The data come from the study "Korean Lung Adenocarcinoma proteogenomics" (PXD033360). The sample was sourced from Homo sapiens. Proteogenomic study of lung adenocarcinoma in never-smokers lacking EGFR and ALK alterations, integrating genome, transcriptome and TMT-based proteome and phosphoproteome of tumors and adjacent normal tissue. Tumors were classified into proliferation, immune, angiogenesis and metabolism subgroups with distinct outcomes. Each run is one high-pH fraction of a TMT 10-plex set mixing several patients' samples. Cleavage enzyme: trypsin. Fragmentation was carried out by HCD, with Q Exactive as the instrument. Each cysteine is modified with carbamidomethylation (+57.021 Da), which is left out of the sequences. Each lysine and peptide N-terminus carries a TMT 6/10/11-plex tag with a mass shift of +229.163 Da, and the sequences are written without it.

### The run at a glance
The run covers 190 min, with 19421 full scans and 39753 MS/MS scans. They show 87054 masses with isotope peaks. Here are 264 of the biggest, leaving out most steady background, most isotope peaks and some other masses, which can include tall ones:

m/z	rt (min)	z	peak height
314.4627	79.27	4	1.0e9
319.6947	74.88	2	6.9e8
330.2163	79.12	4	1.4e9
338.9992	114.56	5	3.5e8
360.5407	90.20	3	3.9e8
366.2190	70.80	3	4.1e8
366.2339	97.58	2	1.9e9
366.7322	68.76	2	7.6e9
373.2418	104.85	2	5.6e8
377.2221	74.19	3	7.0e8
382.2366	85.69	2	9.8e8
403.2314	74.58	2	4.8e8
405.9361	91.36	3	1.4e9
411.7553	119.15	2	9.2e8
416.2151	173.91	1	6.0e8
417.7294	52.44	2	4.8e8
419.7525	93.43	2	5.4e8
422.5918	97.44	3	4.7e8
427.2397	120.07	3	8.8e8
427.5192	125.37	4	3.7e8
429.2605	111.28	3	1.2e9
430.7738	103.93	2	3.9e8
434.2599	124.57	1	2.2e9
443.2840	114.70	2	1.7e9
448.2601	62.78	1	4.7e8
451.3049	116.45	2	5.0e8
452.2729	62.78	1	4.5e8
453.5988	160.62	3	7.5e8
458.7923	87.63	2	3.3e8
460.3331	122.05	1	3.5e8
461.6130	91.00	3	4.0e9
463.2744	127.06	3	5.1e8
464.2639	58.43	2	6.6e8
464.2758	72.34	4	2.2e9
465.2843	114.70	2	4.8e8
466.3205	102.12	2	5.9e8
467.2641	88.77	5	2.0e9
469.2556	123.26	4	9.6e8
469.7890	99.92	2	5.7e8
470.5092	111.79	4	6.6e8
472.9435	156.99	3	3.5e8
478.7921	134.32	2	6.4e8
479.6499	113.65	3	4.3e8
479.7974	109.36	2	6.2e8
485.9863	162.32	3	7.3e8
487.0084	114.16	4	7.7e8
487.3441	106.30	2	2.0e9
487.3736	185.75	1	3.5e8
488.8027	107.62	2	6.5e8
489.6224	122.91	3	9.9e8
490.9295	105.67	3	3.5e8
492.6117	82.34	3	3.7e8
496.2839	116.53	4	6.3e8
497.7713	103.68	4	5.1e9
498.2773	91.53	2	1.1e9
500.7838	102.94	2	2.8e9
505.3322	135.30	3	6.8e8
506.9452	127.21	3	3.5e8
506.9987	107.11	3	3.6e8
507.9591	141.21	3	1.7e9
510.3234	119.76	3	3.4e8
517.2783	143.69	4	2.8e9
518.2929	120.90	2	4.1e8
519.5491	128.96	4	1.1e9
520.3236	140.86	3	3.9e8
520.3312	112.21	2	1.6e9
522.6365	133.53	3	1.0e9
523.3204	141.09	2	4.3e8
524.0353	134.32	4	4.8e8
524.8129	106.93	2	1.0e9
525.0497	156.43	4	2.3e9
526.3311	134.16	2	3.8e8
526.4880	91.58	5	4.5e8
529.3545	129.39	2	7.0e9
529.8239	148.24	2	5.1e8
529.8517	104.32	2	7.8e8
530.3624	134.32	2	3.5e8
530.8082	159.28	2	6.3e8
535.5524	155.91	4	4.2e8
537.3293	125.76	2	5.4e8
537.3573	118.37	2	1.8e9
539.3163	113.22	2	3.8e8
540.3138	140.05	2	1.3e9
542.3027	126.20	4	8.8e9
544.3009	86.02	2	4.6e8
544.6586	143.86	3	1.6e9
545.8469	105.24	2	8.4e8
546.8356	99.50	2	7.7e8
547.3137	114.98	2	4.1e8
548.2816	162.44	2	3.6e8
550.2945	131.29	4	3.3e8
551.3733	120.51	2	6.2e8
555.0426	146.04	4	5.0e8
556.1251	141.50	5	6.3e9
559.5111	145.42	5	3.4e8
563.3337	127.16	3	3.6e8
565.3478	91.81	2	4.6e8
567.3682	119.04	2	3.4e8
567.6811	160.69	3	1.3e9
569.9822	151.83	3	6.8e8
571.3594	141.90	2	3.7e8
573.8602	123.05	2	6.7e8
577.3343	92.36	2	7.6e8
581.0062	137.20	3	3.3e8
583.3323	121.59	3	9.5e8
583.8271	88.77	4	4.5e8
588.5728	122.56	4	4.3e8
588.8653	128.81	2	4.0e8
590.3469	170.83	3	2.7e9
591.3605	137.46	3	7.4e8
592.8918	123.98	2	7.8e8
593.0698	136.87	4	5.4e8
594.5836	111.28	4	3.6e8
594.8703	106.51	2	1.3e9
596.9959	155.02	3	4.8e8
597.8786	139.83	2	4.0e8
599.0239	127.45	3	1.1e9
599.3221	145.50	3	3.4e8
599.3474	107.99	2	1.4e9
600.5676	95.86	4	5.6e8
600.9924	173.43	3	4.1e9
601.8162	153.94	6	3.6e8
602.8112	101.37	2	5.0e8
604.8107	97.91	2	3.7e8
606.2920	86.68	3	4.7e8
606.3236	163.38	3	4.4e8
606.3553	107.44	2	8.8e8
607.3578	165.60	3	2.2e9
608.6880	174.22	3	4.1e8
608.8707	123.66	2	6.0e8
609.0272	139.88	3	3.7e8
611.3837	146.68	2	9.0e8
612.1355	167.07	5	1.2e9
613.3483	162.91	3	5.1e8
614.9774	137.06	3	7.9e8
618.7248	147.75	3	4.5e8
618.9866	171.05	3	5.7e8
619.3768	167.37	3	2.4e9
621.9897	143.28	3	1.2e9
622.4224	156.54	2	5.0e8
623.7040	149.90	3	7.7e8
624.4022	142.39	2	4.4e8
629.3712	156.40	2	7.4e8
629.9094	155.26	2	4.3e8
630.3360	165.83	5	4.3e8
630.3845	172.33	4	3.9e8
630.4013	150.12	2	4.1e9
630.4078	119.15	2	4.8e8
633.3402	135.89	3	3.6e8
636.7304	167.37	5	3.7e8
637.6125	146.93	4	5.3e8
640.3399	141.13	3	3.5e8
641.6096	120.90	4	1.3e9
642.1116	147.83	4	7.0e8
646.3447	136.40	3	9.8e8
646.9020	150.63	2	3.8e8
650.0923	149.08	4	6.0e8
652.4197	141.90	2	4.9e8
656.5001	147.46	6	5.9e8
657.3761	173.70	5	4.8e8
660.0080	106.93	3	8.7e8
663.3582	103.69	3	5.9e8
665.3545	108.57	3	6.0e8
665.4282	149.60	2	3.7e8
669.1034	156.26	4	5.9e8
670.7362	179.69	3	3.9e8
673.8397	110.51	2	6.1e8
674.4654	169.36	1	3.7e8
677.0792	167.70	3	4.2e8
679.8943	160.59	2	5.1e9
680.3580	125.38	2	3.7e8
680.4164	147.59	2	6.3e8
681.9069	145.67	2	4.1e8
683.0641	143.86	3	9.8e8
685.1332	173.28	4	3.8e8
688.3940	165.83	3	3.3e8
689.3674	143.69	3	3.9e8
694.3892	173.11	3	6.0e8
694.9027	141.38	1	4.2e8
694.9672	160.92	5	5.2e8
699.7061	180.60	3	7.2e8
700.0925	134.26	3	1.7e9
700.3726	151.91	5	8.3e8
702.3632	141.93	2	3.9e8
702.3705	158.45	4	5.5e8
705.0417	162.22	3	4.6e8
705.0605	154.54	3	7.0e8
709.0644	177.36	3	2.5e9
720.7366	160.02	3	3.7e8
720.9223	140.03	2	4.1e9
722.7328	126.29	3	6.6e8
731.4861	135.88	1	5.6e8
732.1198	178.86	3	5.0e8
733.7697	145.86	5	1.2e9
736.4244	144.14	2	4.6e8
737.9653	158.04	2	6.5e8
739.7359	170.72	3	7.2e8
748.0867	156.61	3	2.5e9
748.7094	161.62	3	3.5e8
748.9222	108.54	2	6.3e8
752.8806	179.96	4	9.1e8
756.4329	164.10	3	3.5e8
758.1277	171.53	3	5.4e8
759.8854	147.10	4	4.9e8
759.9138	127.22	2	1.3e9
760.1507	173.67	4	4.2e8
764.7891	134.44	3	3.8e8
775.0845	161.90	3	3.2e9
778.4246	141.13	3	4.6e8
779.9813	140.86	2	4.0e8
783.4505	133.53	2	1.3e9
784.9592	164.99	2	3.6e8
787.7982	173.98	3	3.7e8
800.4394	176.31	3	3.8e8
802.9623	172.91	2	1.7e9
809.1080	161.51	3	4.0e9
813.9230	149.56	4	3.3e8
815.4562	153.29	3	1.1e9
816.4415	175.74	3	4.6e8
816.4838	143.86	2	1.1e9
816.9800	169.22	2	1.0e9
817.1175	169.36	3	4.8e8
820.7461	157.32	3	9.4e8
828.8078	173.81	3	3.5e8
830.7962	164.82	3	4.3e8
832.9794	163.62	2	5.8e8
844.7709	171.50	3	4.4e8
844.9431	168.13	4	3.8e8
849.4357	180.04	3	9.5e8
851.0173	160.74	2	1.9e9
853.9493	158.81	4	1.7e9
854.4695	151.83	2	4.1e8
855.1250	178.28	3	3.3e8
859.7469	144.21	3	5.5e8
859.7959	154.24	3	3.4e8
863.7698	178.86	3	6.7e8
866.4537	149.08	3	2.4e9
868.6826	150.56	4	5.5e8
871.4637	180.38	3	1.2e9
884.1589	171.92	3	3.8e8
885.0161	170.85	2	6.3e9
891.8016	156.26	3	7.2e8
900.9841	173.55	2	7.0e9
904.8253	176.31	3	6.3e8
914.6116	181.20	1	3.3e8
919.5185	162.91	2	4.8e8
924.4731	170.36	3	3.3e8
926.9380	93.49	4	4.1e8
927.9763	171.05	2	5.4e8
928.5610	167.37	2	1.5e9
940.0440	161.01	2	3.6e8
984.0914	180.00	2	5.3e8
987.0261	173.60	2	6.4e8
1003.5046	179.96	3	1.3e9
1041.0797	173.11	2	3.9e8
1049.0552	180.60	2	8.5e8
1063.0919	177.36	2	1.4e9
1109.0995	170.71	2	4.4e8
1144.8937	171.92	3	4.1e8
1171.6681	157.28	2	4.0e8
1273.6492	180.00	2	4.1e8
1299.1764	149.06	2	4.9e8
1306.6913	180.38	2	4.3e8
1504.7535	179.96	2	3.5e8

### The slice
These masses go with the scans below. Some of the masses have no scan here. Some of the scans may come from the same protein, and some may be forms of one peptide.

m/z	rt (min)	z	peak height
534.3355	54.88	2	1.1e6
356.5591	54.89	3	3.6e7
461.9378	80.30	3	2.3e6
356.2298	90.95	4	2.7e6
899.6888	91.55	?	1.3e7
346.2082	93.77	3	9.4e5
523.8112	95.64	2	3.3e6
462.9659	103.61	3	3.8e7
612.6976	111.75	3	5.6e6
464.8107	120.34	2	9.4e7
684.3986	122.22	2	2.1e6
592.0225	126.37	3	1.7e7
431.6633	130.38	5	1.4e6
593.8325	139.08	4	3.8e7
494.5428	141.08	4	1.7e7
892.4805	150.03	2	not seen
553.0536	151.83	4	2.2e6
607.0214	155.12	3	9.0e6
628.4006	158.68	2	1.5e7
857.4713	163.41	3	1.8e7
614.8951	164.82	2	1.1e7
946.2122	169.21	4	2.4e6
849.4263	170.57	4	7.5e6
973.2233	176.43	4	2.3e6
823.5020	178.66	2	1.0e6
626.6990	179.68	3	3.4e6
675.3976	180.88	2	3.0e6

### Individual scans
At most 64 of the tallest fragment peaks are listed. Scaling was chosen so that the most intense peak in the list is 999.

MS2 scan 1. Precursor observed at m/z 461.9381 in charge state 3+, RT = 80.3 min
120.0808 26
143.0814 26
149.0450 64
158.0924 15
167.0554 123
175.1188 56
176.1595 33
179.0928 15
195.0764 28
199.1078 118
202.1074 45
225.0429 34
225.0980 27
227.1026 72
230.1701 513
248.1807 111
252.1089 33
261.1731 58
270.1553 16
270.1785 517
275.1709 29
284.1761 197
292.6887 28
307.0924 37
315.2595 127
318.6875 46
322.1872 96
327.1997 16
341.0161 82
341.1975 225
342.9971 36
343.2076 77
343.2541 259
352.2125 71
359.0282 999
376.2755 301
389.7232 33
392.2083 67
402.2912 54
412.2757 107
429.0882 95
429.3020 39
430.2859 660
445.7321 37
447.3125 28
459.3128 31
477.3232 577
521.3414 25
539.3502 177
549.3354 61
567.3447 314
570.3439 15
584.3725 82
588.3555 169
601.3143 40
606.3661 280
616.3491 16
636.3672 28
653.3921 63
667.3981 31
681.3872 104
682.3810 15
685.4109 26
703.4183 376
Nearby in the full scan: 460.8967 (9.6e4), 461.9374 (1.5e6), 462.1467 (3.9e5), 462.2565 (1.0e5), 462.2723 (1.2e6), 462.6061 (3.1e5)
Candidates, best first:
- ISHNPETK: 0.99
From: Large ribosomal subunit protein uL2 (RPL8, P62917)
Peak assignments:
199.1078  internal PE-CO
225.0980  internal SH
227.1026  internal PE
230.1701  tag ion
252.1089  internal HN
275.1709  b3-H2O++
284.1761  b3++
315.2595  a1
341.1975  b4++
343.2076  y4-H2O++
343.2541  b1
352.2125  y4++
376.2755  y1
389.7232  b5++
402.2912  a2
412.2757  b2-H2O
430.2859  b2
445.7321  b6-NH3++
459.3128  y2-H2O
477.3232  y2
539.3502  a3
549.3354  b3-H2O
567.3447  b3
588.3555  y3-H2O
606.3661  y3
653.3921  a4
681.3872  b4
685.4109  y4-H2O
703.4183  y4

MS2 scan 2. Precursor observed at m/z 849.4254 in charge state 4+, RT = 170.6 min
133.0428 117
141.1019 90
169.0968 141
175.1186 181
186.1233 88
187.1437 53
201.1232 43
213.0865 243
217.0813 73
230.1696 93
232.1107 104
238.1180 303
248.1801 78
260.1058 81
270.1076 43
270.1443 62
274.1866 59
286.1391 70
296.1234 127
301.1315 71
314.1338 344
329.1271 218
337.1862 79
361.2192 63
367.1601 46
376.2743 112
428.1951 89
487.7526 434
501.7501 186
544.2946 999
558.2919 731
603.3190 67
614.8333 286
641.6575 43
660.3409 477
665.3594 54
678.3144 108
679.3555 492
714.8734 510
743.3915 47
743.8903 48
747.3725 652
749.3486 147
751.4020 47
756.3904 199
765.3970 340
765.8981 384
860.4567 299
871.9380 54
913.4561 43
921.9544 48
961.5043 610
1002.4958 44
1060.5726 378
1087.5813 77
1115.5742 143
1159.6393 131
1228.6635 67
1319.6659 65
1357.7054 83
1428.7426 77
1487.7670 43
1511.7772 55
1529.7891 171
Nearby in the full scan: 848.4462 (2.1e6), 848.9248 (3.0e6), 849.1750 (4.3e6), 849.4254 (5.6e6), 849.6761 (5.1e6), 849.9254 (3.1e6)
Candidates, best first:
- MGMEAVM[Oxidation]ALLEATPDTPACVVTLSGNQSVR selected as M+1: 0.85
From: ATP-dependent 6-phosphofructokinase, liver type (PFKL, P17858)
Peak assignments:
133.0428  imm. C(cam)
175.1186  y1
230.1696  tag ion
270.1443  internal ATP
274.1866  y2
296.1234  internal TPD-H2O
314.1338  internal TPD
329.1271  internal PAC
361.2192  y3
428.1951  internal PACV
603.3190  y5
660.3409  y6
678.3144  b4
747.3725  y7
749.3486  b5
860.4567  y8
961.5043  y9
1002.4958  b8-CH4SO
1060.5726  y10
1115.5742  b9-CH4SO
1159.6393  y11
1228.6635  b10-CH4SO
1319.6659  y12
1357.7054  b11-CH4SO
1428.7426  b12-CH4SO
1487.7670  y14
1529.7891  b13-CH4SO

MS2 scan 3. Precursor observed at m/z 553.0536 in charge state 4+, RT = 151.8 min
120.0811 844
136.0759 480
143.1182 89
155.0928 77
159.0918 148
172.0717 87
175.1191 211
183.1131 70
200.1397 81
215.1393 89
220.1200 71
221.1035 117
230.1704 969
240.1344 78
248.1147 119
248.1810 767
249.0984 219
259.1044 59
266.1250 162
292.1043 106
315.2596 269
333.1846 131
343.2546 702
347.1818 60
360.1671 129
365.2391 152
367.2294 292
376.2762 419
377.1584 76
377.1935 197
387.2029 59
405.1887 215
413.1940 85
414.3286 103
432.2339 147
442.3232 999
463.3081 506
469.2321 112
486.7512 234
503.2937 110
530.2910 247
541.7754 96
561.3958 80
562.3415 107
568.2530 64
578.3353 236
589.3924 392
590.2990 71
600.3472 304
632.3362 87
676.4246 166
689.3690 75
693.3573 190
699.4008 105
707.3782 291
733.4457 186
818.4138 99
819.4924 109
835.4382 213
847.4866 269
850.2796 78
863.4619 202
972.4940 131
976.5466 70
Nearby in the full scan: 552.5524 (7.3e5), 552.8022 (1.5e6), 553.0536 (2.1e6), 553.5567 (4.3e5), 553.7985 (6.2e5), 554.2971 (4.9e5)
Candidates, best first:
- IVFSGNLFQHQEDSK selected as M+2: 0.99
From: Protein Niban 2 (NIBAN2, Q96TA1)
Peak assignments:
120.0811  imm. F
172.0717  internal GN
230.1704  tag ion
259.1044  internal SGN
266.1250  internal QH
315.2596  a1
343.2546  b1
376.2762  y1
413.1940  internal FQH
414.3286  a2
442.3232  b2
463.3081  y2
486.7512  y6++
541.7754  y7-H2O++
561.3958  a3
578.3353  y3
589.3924  b3
676.4246  b4
689.3690  y4-H2O
707.3782  y4
733.4457  b5
818.4138  y5-NH3
819.4924  a6
835.4382  y5
847.4866  b6
972.4940  y6

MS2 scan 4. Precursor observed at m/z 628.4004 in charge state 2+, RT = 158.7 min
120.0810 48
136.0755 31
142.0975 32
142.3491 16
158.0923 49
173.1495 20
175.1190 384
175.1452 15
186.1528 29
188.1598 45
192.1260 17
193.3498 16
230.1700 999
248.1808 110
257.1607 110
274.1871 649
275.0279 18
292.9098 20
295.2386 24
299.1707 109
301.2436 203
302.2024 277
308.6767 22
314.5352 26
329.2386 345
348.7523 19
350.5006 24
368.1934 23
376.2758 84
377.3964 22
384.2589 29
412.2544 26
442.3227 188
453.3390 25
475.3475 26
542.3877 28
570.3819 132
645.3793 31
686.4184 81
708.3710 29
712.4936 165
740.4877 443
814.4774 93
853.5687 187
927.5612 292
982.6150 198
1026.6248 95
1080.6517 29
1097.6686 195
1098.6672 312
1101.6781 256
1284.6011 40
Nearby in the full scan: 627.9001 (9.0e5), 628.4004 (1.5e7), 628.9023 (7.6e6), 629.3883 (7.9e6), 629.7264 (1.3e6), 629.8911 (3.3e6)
Candidates, best first:
- VLQGLIEVR: 0.99
From: Integrator complex subunit 1 (INTS1, Q8N201)
Peak assignments:
158.0923  y1-NH3
175.1190  y1
230.1700  tag ion
257.1607  y2-NH3
274.1871  y2
299.1707  internal LQG
301.2436  a1
329.2386  b1
412.2544  internal LQGL
442.3227  b2
542.3877  a3
570.3819  b3
686.4184  y6
712.4936  a5
740.4877  b5
814.4774  y7
853.5687  b6
927.5612  y8
982.6150  b7

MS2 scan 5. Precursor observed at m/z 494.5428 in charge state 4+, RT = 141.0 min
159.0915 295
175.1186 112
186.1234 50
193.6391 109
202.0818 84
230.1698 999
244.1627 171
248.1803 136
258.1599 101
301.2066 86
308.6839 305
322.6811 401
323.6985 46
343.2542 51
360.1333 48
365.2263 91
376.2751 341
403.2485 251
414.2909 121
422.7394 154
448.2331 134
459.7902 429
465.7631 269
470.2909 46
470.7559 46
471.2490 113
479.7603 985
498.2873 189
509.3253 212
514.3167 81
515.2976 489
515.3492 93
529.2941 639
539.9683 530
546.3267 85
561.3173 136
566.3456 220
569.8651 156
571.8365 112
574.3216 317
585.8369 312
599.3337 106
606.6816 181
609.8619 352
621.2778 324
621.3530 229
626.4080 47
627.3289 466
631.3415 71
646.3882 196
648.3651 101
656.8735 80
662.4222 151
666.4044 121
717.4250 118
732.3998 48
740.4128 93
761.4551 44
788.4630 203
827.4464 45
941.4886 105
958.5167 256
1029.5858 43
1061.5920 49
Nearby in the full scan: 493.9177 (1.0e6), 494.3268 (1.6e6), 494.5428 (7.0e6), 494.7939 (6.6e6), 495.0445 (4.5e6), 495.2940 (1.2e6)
Candidates, best first:
- REELSNVLAAMRK: 0.99
From: Large ribosomal subunit protein eL36 (RPL36, Q9Y3U8)
Peak assignments:
193.6391  b1++
202.0818  internal SN
230.1698  tag ion
258.1599  b2++
322.6811  b3++
323.6985  y3-NH3++
376.2751  y1
403.2485  y5++
422.7394  b5++
459.7902  y6++
470.7559  b6-H2O++
471.2490  b6-NH3++
479.7603  b6++
498.2873  b2-NH3
509.3253  y7++
515.3492  y2-NH3
529.2941  b7++
566.3456  y8++
585.8369  b8++
609.8619  y9++
621.3530  b9++
627.3289  b3-NH3
646.3882  y3-NH3
648.3651  b10-NH3++
656.8735  b10++
666.4044  y10++
717.4250  y4-NH3
740.4128  b4-NH3
788.4630  y5-NH3
827.4464  b5-NH3
941.4886  b6-NH3
958.5167  b6

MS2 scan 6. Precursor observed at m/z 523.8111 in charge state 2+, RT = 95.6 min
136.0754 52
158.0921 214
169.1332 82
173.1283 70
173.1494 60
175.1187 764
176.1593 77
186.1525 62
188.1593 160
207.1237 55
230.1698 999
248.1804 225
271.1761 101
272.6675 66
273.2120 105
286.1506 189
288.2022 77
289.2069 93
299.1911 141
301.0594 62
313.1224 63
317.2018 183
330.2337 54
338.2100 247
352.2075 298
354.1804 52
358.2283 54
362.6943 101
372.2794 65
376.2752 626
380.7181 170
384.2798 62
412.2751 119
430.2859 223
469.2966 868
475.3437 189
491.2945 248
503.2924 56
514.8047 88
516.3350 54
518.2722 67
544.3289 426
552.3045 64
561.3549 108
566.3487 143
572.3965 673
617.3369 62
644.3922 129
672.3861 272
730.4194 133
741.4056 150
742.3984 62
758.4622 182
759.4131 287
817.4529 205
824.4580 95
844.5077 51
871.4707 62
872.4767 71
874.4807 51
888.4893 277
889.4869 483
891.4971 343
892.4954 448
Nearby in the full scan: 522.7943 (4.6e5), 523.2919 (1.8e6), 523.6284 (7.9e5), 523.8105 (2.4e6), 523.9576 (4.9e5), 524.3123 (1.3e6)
Candidates, best first:
- SLNQSLR: 0.90
- SLNQSIR: 0.05
Mass alone cannot separate the I and L versions.
From: Integrator complex subunit 1 (INTS1, Q8N201) (or a close relative)
Peak assignments (first sequence):
158.0921  y1-NH3
175.1187  y1
230.1698  tag ion
271.1761  y2-NH3
288.2022  y2
289.2069  a1
317.2018  b1
412.2751  b2-H2O
430.2859  b2
503.2924  y4
514.8047  p-H2O++
516.3350  a3
544.3289  b3
617.3369  y5
644.3922  a4
672.3861  b4
730.4194  y6
741.4056  b5-H2O
742.3984  b5-NH3
759.4131  b5

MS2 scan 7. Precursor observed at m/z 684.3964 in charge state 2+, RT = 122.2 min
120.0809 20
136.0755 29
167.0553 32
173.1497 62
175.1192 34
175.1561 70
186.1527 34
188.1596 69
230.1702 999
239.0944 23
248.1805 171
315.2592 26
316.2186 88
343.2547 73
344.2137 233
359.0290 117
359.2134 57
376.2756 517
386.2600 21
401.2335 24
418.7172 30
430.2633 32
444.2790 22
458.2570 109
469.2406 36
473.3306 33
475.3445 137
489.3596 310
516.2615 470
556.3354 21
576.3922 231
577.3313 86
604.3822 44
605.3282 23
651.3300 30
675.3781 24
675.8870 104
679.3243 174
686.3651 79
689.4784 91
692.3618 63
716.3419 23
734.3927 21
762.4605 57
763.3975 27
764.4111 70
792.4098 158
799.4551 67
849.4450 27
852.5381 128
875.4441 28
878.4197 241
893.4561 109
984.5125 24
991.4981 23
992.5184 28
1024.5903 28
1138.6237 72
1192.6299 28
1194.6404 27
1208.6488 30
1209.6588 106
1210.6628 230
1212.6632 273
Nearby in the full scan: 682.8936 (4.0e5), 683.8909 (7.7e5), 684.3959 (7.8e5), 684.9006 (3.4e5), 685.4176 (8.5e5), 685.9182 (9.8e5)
Candidates, best first:
- NGDYITVK: 0.90
From: M-phase phosphoprotein 8 (MPHOSPH8, Q99549)
Peak assignments:
136.0755  imm. Y
230.1702  tag ion
316.2186  a1
344.2137  b1
376.2756  y1
401.2335  b2
475.3445  y2
516.2615  b3
576.3922  y3
651.3300  a4
675.8870  p-NH3++
679.3243  b4
689.4784  y4
764.4111  a5
792.4098  b5
852.5381  y5
875.4441  b6-H2O
893.4561  b6
992.5184  b7
1024.5903  y7

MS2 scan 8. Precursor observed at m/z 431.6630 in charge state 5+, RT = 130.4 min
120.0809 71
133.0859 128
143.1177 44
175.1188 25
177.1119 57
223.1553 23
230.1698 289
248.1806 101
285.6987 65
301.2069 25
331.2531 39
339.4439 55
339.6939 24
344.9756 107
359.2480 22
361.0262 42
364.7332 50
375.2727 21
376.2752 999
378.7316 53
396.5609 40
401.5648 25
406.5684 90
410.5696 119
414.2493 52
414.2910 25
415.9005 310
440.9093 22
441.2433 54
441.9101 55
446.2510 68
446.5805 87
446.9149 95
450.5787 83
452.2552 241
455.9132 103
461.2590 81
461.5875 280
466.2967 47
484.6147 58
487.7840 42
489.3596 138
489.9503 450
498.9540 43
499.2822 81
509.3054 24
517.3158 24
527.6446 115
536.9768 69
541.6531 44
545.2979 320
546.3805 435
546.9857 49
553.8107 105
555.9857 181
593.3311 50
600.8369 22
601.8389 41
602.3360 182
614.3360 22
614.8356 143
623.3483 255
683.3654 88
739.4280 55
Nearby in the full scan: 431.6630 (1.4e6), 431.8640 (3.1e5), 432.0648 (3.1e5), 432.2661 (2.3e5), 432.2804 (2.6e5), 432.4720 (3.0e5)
Candidates, best first:
- AIRGEAFDRHLLGLK: 0.99
From: Carnitine O-acetyltransferase (CRAT, P43155)
Peak assignments:
120.0809  imm. F
230.1698  tag ion
285.6987  b3++
301.2069  b1
359.2480  y1-NH3
376.2752  y1
378.7316  b5++
414.2493  b6++
414.2910  b2
415.9005  b9+++
461.5875  b10+++
487.7840  b7++
489.3596  y2
499.2822  b11+++
536.9768  b12+++
545.2979  b8++
546.3805  y3
555.9857  b13+++
614.8356  b9-NH3++
623.3483  b9++
683.3654  b10-NH3++
739.4280  b5-NH3

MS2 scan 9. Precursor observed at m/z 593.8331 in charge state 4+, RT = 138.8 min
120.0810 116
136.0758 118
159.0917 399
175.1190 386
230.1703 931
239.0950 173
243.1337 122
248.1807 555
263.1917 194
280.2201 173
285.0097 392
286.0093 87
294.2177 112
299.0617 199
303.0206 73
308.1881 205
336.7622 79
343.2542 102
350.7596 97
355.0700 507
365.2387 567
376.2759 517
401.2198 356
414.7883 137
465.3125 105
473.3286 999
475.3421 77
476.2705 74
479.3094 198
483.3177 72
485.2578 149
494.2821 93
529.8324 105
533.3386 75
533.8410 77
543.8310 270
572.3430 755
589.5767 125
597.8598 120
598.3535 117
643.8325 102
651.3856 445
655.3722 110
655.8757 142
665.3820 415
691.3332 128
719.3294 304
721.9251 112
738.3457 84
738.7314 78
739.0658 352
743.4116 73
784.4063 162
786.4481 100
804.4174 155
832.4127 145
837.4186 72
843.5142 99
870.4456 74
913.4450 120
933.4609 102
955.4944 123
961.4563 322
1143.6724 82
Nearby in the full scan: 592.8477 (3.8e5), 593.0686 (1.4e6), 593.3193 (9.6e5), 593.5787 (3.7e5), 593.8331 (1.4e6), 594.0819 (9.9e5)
Candidates, best first:
- KLQEEGWLEGELNGRR: 0.99
From: CD2-associated protein (CD2AP, Q9Y5K6)
Peak assignments:
159.0917  imm. W
175.1190  y1
230.1703  tag ion
243.1337  y4-NH3++
294.2177  b1++
308.1881  y5++
350.7596  b2++
401.2198  y7++
414.7883  b3++
479.3094  b4++
485.2578  y4-NH3
543.8310  b5++
572.3430  b6++
589.5767  p-NH3++++
643.8325  y11++
665.3820  b7++
721.9251  b8++
784.4063  y7-NH3
786.4481  b9++
913.4450  y8-NH3
1143.6724  b6

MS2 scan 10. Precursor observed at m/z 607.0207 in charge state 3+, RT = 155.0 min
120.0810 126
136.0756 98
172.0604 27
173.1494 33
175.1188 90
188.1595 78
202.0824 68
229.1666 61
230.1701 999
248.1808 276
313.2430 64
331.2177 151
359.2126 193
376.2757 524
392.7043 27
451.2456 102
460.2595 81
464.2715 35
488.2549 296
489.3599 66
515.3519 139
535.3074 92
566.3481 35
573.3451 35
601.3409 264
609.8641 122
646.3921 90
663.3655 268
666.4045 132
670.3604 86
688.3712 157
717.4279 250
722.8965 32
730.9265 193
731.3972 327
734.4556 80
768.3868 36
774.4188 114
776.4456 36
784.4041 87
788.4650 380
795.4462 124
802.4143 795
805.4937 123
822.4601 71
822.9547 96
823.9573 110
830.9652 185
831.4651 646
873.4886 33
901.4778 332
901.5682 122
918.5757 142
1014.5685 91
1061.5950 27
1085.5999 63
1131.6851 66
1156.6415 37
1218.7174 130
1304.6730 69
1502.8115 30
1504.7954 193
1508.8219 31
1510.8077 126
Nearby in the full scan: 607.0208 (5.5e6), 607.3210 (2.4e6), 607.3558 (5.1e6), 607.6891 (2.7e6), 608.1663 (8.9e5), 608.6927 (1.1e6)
Against scan 5, this peptide measures about 156.10 Da lighter. Shared peaks include scan 5's y1, y8++, y9++ and y10++. Shifted by that mass: that scan's b6 to 802.4143 (b5 here).
Candidates, best first:
- EELSNVLAAMRK: 0.99
From: Large ribosomal subunit protein eL36 (RPL36, Q9Y3U8)
Peak assignments:
202.0824  internal SN
230.1701  tag ion
331.2177  a1
359.2126  b1
376.2757  y1
460.2595  a2
488.2549  b2
515.3519  y2-NH3
566.3481  y8++
573.3451  a3
601.3409  b3
609.8641  y9++
646.3921  y3-NH3
666.4045  y10++
670.3604  b4-H2O
688.3712  b4
717.4279  y4-NH3
730.9265  y11++
734.4556  y4
774.4188  a5
784.4041  b5-H2O
788.4650  y5-NH3
802.4143  b5
805.4937  y5
873.4886  a6
901.4778  b6
918.5757  y6
1014.5685  b7
1085.5999  b8
1131.6851  y8
1156.6415  b9
1218.7174  y9

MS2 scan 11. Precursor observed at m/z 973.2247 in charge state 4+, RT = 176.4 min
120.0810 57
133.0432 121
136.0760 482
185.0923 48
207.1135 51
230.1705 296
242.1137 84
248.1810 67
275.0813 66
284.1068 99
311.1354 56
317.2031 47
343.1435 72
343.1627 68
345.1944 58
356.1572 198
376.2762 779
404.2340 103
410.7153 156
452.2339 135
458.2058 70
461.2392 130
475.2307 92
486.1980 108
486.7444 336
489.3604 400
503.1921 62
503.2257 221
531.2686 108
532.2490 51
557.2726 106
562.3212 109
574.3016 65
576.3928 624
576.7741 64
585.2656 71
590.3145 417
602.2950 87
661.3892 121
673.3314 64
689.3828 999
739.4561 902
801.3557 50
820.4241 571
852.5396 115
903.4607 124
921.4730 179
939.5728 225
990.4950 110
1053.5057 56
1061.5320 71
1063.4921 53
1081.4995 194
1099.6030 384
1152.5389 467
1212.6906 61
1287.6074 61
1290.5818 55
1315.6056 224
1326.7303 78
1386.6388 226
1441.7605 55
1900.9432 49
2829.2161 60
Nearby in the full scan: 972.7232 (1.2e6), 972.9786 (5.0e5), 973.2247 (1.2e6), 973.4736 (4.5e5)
Candidates, best first:
- SSWVMTCAYAPSGNFVACGGLDNICSIYSLK selected as M+3: 0.95
From: Guanine nucleotide-binding protein G(I)/G(S)/G(T) subunit beta-2 (GNB2, P62879)
Peak assignments:
120.0810  imm. F
133.0432  imm. C(cam)
136.0760  imm. Y
185.0923  internal PS
230.1705  tag ion
242.1137  internal PSG
275.0813  internal CGG
317.2031  b1
343.1627  internal LDN
356.1572  internal PSGN
376.2762  y1
404.2340  b2
489.3604  y2
503.1921  internal DNIC
503.2257  internal PSGNF
562.3212  a3
576.3928  y3
590.3145  b3
602.2950  internal PSGNFV
661.3892  a4
689.3828  b4
739.4561  y4
820.4241  b5
852.5396  y5
903.4607  b6-H2O
921.4730  b6
939.5728  y6
1053.5057  a7
1063.4921  b7-H2O
1081.4995  b7
1099.6030  y7
1152.5389  b8
1212.6906  y8
1287.6074  a9
1315.6056  b9
1326.7303  y9
1386.6388  b10
1441.7605  y10

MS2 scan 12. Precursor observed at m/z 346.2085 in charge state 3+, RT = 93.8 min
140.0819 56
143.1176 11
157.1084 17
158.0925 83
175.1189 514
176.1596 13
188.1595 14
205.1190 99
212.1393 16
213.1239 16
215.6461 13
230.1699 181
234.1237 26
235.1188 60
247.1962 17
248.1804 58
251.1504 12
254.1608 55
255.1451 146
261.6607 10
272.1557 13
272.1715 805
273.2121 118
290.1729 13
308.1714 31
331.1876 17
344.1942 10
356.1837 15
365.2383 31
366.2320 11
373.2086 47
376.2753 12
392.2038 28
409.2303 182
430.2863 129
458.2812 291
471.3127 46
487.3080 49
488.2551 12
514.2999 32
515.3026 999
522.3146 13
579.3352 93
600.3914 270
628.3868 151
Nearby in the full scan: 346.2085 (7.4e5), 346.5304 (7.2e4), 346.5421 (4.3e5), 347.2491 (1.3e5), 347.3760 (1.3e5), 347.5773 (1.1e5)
Candidates, best first:
- DLGLHPR: 0.99
From: Disco-interacting protein 2 homolog C (DIP2C, Q9Y2E4)
Peak assignments:
157.1084  y1-H2O
158.0925  y1-NH3
175.1189  y1
205.1190  y3++
230.1699  tag ion
235.1188  internal HP
251.1504  internal LH
254.1608  y2-H2O
255.1451  y2-NH3
261.6607  y4++
272.1715  y2
290.1729  y5++
308.1714  internal GLH
392.2038  y3-NH3
409.2303  y3
430.2863  a2
458.2812  b2
487.3080  a3
515.3026  b3
522.3146  y4
579.3352  y5
600.3914  a4
628.3868  b4

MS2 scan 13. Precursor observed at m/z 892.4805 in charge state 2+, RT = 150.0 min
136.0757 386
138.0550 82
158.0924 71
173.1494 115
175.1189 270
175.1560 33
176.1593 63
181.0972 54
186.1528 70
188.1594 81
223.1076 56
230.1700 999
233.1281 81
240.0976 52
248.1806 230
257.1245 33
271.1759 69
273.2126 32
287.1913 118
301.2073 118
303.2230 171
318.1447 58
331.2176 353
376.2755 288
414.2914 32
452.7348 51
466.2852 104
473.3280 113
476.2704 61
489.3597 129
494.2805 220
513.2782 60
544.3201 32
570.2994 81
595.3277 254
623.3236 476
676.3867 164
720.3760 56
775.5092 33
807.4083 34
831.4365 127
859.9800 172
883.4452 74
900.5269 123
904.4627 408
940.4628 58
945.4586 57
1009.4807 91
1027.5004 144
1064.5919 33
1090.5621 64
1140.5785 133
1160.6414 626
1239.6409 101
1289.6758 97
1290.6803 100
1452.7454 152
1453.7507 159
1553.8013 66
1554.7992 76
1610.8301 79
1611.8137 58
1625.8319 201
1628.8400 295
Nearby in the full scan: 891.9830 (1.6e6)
Candidates, best first:
- TYEPYGSLVQQIR selected as M+1: 0.99
From: Interferon-induced protein 44 (IFI44, Q8TCB0)
Peak assignments:
136.0757  imm. Y
158.0924  y1-NH3
175.1189  y1
230.1700  tag ion
257.1245  internal QQ
271.1759  y2-NH3
303.2230  a1
318.1447  internal PYG
331.2176  b1
466.2852  a2
476.2704  b2-H2O
494.2805  b2
544.3201  y4
595.3277  a3
623.3236  b3
720.3760  b4
883.4452  b5
900.5269  y8
940.4628  b6
1009.4807  b7-H2O
1027.5004  b7
1140.5785  b8
1160.6414  y10
1239.6409  b9
1289.6758  y11
1290.6803  y11 M+1
1452.7454  y12
1453.7507  y12 M+1

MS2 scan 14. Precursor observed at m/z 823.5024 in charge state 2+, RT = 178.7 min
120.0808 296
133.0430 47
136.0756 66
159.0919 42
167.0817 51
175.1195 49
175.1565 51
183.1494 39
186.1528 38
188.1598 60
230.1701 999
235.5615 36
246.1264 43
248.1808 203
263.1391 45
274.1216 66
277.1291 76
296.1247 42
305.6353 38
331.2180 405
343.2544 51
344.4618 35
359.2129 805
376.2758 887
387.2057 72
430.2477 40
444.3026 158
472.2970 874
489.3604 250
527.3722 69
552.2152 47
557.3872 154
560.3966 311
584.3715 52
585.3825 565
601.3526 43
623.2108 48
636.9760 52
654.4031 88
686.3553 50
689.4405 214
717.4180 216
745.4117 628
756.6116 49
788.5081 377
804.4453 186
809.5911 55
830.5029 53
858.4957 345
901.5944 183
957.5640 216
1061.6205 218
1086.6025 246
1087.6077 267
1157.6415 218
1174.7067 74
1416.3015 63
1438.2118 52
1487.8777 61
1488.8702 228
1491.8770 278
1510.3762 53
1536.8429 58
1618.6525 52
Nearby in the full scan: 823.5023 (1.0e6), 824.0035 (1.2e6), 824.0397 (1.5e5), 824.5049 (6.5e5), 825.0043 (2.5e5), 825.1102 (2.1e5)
Candidates, best first:
- ELLCIVEALK: 0.99
From: CD2-associated protein (CD2AP, Q9Y5K6)
Peak assignments:
133.0430  imm. C(cam)
230.1701  tag ion
246.1264  internal LC-CO
274.1216  internal LC
331.2180  a1
359.2129  b1
376.2758  y1
387.2057  internal LLC
444.3026  a2
472.2970  b2
489.3604  y2
557.3872  a3
560.3966  y3
585.3825  b3
689.4405  y4
717.4180  a4
745.4117  b4
788.5081  y5
830.5029  a5
858.4957  b5
901.5944  y6
957.5640  b6
1061.6205  y7
1086.6025  b7
1087.6077  b7 M+1
1157.6415  b8
1174.7067  y8

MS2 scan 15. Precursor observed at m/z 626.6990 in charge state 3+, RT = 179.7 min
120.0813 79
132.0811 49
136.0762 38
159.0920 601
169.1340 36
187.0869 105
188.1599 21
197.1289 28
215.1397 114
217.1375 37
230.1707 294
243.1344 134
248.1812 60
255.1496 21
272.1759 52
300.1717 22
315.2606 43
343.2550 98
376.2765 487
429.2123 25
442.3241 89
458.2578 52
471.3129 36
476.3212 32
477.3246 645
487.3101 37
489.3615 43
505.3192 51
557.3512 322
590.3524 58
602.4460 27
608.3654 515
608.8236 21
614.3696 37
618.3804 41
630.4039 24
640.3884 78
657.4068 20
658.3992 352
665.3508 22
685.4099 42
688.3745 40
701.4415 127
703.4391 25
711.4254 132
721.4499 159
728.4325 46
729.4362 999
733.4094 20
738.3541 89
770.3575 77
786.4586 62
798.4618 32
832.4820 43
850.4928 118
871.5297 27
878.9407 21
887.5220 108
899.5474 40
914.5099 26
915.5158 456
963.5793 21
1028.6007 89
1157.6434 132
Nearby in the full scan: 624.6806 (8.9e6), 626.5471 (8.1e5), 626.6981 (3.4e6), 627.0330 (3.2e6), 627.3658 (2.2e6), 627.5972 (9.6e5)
Candidates, best first:
- LVDTAWLEIMTK: 0.99
From: Tyrosine-protein kinase BAZ1B (BAZ1B, Q9UIG0)
Peak assignments:
159.0920  imm. W
215.1397  internal LE-CO
230.1707  tag ion
243.1344  internal LE
272.1759  internal WL-CO
300.1717  internal WL
315.2606  a1
343.2550  b1
376.2765  y1
429.2123  internal WLE
442.3241  b2
477.3246  y2
557.3512  b3
590.3524  y3-H2O
608.3654  y3
630.4039  a4
640.3884  b4-H2O
658.3992  b4
701.4415  a5
703.4391  y4-H2O
711.4254  b5-H2O
721.4499  y4
729.4362  b5
832.4820  y5-H2O
850.4928  y5
887.5220  a6
915.5158  b6
963.5793  y6
1028.6007  b7
1157.6434  b8

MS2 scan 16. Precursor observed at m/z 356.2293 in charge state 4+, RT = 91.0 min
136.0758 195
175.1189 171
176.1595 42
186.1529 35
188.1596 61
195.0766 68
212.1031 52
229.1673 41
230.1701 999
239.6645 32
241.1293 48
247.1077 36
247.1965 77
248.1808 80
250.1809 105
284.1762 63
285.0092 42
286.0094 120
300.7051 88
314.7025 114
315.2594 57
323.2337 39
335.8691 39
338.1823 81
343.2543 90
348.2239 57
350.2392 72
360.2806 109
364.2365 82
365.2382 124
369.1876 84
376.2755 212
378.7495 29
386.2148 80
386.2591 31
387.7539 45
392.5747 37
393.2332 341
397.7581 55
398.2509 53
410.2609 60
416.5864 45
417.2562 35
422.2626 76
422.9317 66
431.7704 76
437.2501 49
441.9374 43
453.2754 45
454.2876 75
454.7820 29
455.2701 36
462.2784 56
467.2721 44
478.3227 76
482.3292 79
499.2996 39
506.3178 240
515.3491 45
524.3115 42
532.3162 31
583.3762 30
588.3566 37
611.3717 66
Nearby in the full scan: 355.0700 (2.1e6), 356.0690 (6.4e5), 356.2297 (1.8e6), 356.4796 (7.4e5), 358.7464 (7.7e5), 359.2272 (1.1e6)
Candidates, best first:
- LREVYRK: 0.98
From: ATP-dependent 6-phosphofructokinase, liver type (PFKL, P17858)
Peak assignments:
136.0758  imm. Y
230.1701  tag ion
250.1809  b2++
314.7025  b3++
315.2594  a1
343.2543  b1
348.2239  y3++
364.2365  b4++
376.2755  y1
397.7581  y4++
437.2501  b5-NH3++
453.2754  y5-H2O++
462.2784  y5++
482.3292  b2-NH3
515.3491  y2-NH3
611.3717  b3-NH3

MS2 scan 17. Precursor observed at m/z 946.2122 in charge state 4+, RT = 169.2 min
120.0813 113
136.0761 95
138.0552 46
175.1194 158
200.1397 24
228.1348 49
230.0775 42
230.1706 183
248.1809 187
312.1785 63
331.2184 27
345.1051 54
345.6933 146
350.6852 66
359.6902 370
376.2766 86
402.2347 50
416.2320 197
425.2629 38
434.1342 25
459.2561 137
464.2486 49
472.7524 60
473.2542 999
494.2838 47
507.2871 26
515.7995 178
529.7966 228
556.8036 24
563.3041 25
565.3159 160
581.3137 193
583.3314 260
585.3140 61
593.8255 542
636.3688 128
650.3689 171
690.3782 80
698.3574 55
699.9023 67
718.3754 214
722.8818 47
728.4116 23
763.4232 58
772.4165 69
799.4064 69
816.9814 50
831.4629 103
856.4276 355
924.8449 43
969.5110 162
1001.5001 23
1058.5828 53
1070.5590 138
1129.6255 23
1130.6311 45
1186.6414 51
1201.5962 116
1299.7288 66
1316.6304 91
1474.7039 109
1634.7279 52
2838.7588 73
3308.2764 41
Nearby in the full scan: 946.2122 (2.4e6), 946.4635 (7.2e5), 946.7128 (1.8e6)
Candidates, best first:
- TYSHLNIAGLVGSIDNDFCGTDMTIGTDSALHR selected as M+1: 0.95
From: ATP-dependent 6-phosphofructokinase, liver type (PFKL, P17858)
Peak assignments:
120.0813  imm. F
136.0761  imm. Y
175.1194  y1
200.1397  internal LN-CO
228.1348  internal LN
230.0775  internal DN
230.1706  tag ion
312.1785  y2
331.2184  b1
345.1051  internal DND
350.6852  b4-H2O++
359.6902  b4++
416.2320  b5++
425.2629  y3
434.1342  internal CGTD
464.2486  b6-H2O++
473.2542  b6++
494.2838  b2
529.7966  b7++
556.8036  b8-NH3++
563.3041  b3-H2O
565.3159  b8++
581.3137  b3
583.3314  y5
585.3140  b9-NH3++
593.8255  b9++
650.3689  b10++
690.3782  a4
698.3574  y6
699.9023  b11++
718.3754  b4
728.4116  b12++
799.4064  y7
831.4629  b5
856.4276  y8
969.5110  y9
1058.5828  b7
1070.5590  y10
1129.6255  b8
1130.6311  b8 M+1
1186.6414  b9
1201.5962  y11
1299.7288  b10
1316.6304  y12
1474.7039  y14
1634.7279  y15

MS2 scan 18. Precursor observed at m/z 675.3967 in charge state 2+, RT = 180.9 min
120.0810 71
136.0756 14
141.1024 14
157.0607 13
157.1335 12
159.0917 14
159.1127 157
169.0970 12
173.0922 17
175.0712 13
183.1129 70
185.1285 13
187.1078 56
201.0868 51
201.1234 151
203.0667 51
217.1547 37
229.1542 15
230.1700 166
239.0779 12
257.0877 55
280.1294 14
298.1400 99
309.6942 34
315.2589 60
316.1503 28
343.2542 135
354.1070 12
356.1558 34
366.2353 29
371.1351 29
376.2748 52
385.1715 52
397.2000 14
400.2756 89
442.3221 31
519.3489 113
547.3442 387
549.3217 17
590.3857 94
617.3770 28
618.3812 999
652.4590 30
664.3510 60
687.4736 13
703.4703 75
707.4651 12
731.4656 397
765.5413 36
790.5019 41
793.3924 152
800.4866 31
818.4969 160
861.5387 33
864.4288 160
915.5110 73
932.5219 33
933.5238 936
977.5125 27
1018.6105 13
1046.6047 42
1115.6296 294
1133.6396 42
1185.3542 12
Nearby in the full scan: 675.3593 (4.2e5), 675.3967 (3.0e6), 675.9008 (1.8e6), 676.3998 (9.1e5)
Candidates, best first:
- LGFALSDISVV: 0.99
From: Interferon-induced protein 44 (IFI44, Q8TCB0)
Peak assignments:
120.0810  imm. F
157.1335  internal AL-CO
159.1127  internal SV-CO
169.0970  internal SV-H2O
175.0712  internal SD-CO
183.1129  internal LS-H2O
185.1285  internal AL
187.1078  internal SV
201.1234  internal LS
203.0667  internal SD
217.1547  y2
230.1700  tag ion
298.1400  internal LSD-H2O
315.2589  a1
316.1503  internal LSD
343.2542  b1
400.2756  b2
519.3489  a3
547.3442  b3
590.3857  a4
618.3812  b4
703.4703  a5
731.4656  b5
790.5019  a6
800.4866  b6-H2O
818.4969  b6
915.5110  b7-H2O
933.5238  b7
1018.6105  a8
1046.6047  b8
1115.6296  b9-H2O
1133.6396  b9

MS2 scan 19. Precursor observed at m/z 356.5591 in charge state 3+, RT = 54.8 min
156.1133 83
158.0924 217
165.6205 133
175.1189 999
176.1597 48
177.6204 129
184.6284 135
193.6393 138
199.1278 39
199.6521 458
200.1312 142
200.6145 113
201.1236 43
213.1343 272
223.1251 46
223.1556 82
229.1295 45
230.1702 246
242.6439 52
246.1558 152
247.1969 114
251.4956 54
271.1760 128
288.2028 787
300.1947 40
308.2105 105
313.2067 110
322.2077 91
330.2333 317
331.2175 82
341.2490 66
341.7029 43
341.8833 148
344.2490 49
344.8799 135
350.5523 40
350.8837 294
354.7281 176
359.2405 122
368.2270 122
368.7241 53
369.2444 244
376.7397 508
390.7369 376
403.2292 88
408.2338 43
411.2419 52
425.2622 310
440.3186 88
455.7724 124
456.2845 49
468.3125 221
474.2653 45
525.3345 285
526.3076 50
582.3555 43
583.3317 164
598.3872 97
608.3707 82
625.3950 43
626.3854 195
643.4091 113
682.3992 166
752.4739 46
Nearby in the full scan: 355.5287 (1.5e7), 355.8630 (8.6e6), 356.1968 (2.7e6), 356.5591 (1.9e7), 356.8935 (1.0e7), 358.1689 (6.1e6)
Candidates, best first:
- RVGTHIR: 0.99
From: Large ribosomal subunit protein eL36 (RPL36, Q9Y3U8)
Peak assignments:
158.0924  y1-NH3
175.1189  y1
193.6393  b1++
213.1343  y3++
230.1702  tag ion
271.1760  y2-NH3
288.2028  y2
322.2077  b4++
341.7029  y6++
350.5523  p-H2O+++
350.8837  p-NH3+++
390.7369  b5++
408.2338  y3-NH3
425.2622  y3
468.3125  b2-NH3
525.3345  b3-NH3
526.3076  y4
583.3317  y5
625.3950  b4-H2O
626.3854  b4-NH3
643.4091  b4
682.3992  y6

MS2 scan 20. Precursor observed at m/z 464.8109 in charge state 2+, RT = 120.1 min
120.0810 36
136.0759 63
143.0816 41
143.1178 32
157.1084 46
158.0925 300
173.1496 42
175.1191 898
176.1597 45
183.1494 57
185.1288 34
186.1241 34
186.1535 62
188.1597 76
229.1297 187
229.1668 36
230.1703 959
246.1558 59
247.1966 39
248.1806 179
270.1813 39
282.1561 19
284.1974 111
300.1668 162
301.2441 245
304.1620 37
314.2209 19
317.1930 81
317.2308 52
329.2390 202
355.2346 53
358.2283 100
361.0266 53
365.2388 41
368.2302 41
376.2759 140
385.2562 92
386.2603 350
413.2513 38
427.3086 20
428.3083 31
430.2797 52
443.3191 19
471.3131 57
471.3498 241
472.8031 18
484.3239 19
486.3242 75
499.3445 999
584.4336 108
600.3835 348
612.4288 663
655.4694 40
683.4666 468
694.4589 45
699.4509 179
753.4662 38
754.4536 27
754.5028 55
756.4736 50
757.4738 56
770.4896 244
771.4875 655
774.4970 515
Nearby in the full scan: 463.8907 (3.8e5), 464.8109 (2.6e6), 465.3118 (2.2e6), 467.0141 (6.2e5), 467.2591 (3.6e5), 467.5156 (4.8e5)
Candidates, best first:
- VGLIAAR: 0.99
From: Large ribosomal subunit protein uL2 (RPL8, P62917)
Peak assignments:
143.0816  internal AA
157.1084  y1-H2O
158.0925  y1-NH3
175.1191  y1
185.1288  internal IA
229.1297  y2-NH3
230.1703  tag ion
246.1558  y2
284.1974  internal GLI
300.1668  y3-NH3
301.2441  a1
317.1930  y3
329.2390  b1
355.2346  internal GLIA
386.2603  b2
413.2513  y4-NH3
430.2797  y4
471.3498  a3
499.3445  b3
584.4336  a4
600.3835  y6
612.4288  b4
655.4694  a5
683.4666  b5
754.5028  b6

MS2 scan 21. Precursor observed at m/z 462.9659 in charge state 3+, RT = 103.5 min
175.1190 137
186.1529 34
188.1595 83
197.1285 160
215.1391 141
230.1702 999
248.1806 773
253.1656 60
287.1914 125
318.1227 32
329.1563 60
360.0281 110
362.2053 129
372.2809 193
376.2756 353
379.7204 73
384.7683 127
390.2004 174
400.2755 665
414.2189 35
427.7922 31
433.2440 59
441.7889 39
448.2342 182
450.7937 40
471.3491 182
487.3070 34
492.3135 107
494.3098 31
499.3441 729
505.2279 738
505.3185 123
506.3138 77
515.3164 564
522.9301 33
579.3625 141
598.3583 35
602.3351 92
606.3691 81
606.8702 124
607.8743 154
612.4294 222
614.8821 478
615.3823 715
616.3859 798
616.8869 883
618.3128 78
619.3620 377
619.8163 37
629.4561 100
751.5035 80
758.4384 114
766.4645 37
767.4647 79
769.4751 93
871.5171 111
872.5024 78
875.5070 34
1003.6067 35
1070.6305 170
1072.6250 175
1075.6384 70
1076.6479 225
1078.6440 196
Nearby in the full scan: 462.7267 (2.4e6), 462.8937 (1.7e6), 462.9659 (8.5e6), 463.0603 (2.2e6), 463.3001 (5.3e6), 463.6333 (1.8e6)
Candidates, best first:
- GLVLRNEK: 0.99
From: ATP-dependent 6-phosphofructokinase, liver type (PFKL, P17858) (or a close relative)
Peak assignments:
230.1702  tag ion
253.1656  y2++
287.1914  b1
372.2809  a2
376.2756  y1
379.7204  y4-NH3++
384.7683  b5++
400.2755  b2
441.7889  b6++
471.3491  a3
487.3070  y2-H2O
494.3098  y6++
499.3441  b3
505.3185  y2
506.3138  b7++
602.3351  y3-NH3
612.4294  b4
619.3620  y3
751.5035  b5-NH3
758.4384  y4-NH3
871.5171  y5-NH3

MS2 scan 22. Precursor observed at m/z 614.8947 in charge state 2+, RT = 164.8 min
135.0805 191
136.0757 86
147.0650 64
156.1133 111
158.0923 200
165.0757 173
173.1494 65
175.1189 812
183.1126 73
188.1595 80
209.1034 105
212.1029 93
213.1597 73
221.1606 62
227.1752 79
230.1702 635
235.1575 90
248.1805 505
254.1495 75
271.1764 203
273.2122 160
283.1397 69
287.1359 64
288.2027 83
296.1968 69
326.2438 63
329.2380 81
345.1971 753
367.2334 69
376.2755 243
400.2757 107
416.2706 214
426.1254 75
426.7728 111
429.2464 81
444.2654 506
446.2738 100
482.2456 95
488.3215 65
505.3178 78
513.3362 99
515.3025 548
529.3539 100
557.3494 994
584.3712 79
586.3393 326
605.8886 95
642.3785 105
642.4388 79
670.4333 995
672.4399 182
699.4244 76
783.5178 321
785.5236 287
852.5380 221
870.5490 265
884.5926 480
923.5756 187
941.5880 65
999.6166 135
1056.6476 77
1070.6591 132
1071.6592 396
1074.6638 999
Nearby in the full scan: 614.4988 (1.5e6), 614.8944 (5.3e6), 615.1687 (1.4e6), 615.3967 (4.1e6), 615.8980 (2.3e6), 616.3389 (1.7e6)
Candidates, best first:
- DVLILSALR: 0.99
From: Interferon-induced protein 44 (IFI44, Q8TCB0)
Peak assignments:
158.0923  y1-NH3
175.1189  y1
213.1597  internal VL
227.1752  internal LI
230.1702  tag ion
271.1764  y2-NH3
288.2027  y2
326.2438  internal VLI
345.1971  b1
416.2706  a2
429.2464  y4-NH3
444.2654  b2
446.2738  y4
529.3539  a3
557.3494  b3
605.8886  p-H2O++
642.4388  a4
670.4333  b4
672.4399  y6
783.5178  b5
785.5236  y7
852.5380  b6-H2O
870.5490  b6
884.5926  y8
923.5756  b7-H2O
941.5880  b7

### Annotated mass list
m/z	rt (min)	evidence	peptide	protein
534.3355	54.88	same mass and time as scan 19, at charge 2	RVGTHIR	RPL36
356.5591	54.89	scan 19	RVGTHIR	RPL36
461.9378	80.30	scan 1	ISHNPETK	RPL8
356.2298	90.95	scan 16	LREVYRK	PFKL
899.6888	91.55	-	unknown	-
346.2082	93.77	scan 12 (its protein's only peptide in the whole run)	DLGLHPR	DIP2C (rests on one peptide)
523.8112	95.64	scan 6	SLNQSLR	INTS1 (or a close relative)
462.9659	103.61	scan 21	GLVLRNEK	PFKL (or a close relative)
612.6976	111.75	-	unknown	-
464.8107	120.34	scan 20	VGLIAAR	RPL8
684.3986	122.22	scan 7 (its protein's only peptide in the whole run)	NGDYITVK	MPHOSPH8 (rests on one peptide)
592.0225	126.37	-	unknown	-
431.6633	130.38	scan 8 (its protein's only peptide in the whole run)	AIRGEAFDRHLLGLK	CRAT (rests on one peptide)
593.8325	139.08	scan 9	KLQEEGWLEGELNGRR	CD2AP
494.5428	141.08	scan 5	REELSNVLAAMRK	RPL36
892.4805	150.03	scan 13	TYEPYGSLVQQIR selected as M+1	IFI44
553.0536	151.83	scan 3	IVFSGNLFQHQEDSK selected as M+2	NIBAN2
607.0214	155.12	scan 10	EELSNVLAAMRK	RPL36
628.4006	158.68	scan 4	VLQGLIEVR	INTS1
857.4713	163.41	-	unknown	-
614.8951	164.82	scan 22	DVLILSALR	IFI44
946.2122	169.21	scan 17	TYSHLNIAGLVGSIDNDFCGTDMTIGTDSALHR selected as M+1	PFKL
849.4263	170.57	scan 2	MGMEAVM[Oxidation]ALLEATPDTPACVVTLSGNQSVR selected as M+1	PFKL
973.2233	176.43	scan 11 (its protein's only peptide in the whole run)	SSWVMTCAYAPSGNFVACGGLDNICSIYSLK selected as M+3	GNB2 (rests on one peptide)
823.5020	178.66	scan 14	ELLCIVEALK	CD2AP
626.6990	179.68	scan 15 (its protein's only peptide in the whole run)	LVDTAWLEIMTK	BAZ1B (rests on one peptide)
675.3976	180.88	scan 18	LGFALSDISVV	IFI44

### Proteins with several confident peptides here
- Scans 1 and 20: 2 peptides of Large ribosomal subunit protein uL2 (RPL8, P62917). These scans cover residues 137-144 and 235-241 of its 257 residues.
- Scans 2, 16, 17 and 21: 4 peptides of ATP-dependent 6-phosphofructokinase, liver type (PFKL, P17858). These scans cover residues 152-184, 316-345, 622-629 and 690-696 of its 780 residues. 1 of the peptides could also come from a close relative.
- Scans 4 and 6: 2 peptides of Integrator complex subunit 1 (INTS1, Q8N201). These scans cover residues 855-861 and 1544-1552 of its 2190 residues. 1 of the peptides could also come from a close relative.
- Scans 5, 10 and 19: 3 peptides of Large ribosomal subunit protein eL36 (RPL36, Q9Y3U8). These scans cover residues 76-82 and 87-99 of its 105 residues.
- Scans 9 and 14: 2 peptides of CD2-associated protein (CD2AP, Q9Y5K6). These scans cover residues 31-46 and 592-601 of its 639 residues.
- Scans 13, 18 and 22: 3 peptides of Interferon-induced protein 44 (IFI44, Q8TCB0). These scans cover residues 176-188, 379-389 and 403-411 of its 444 residues.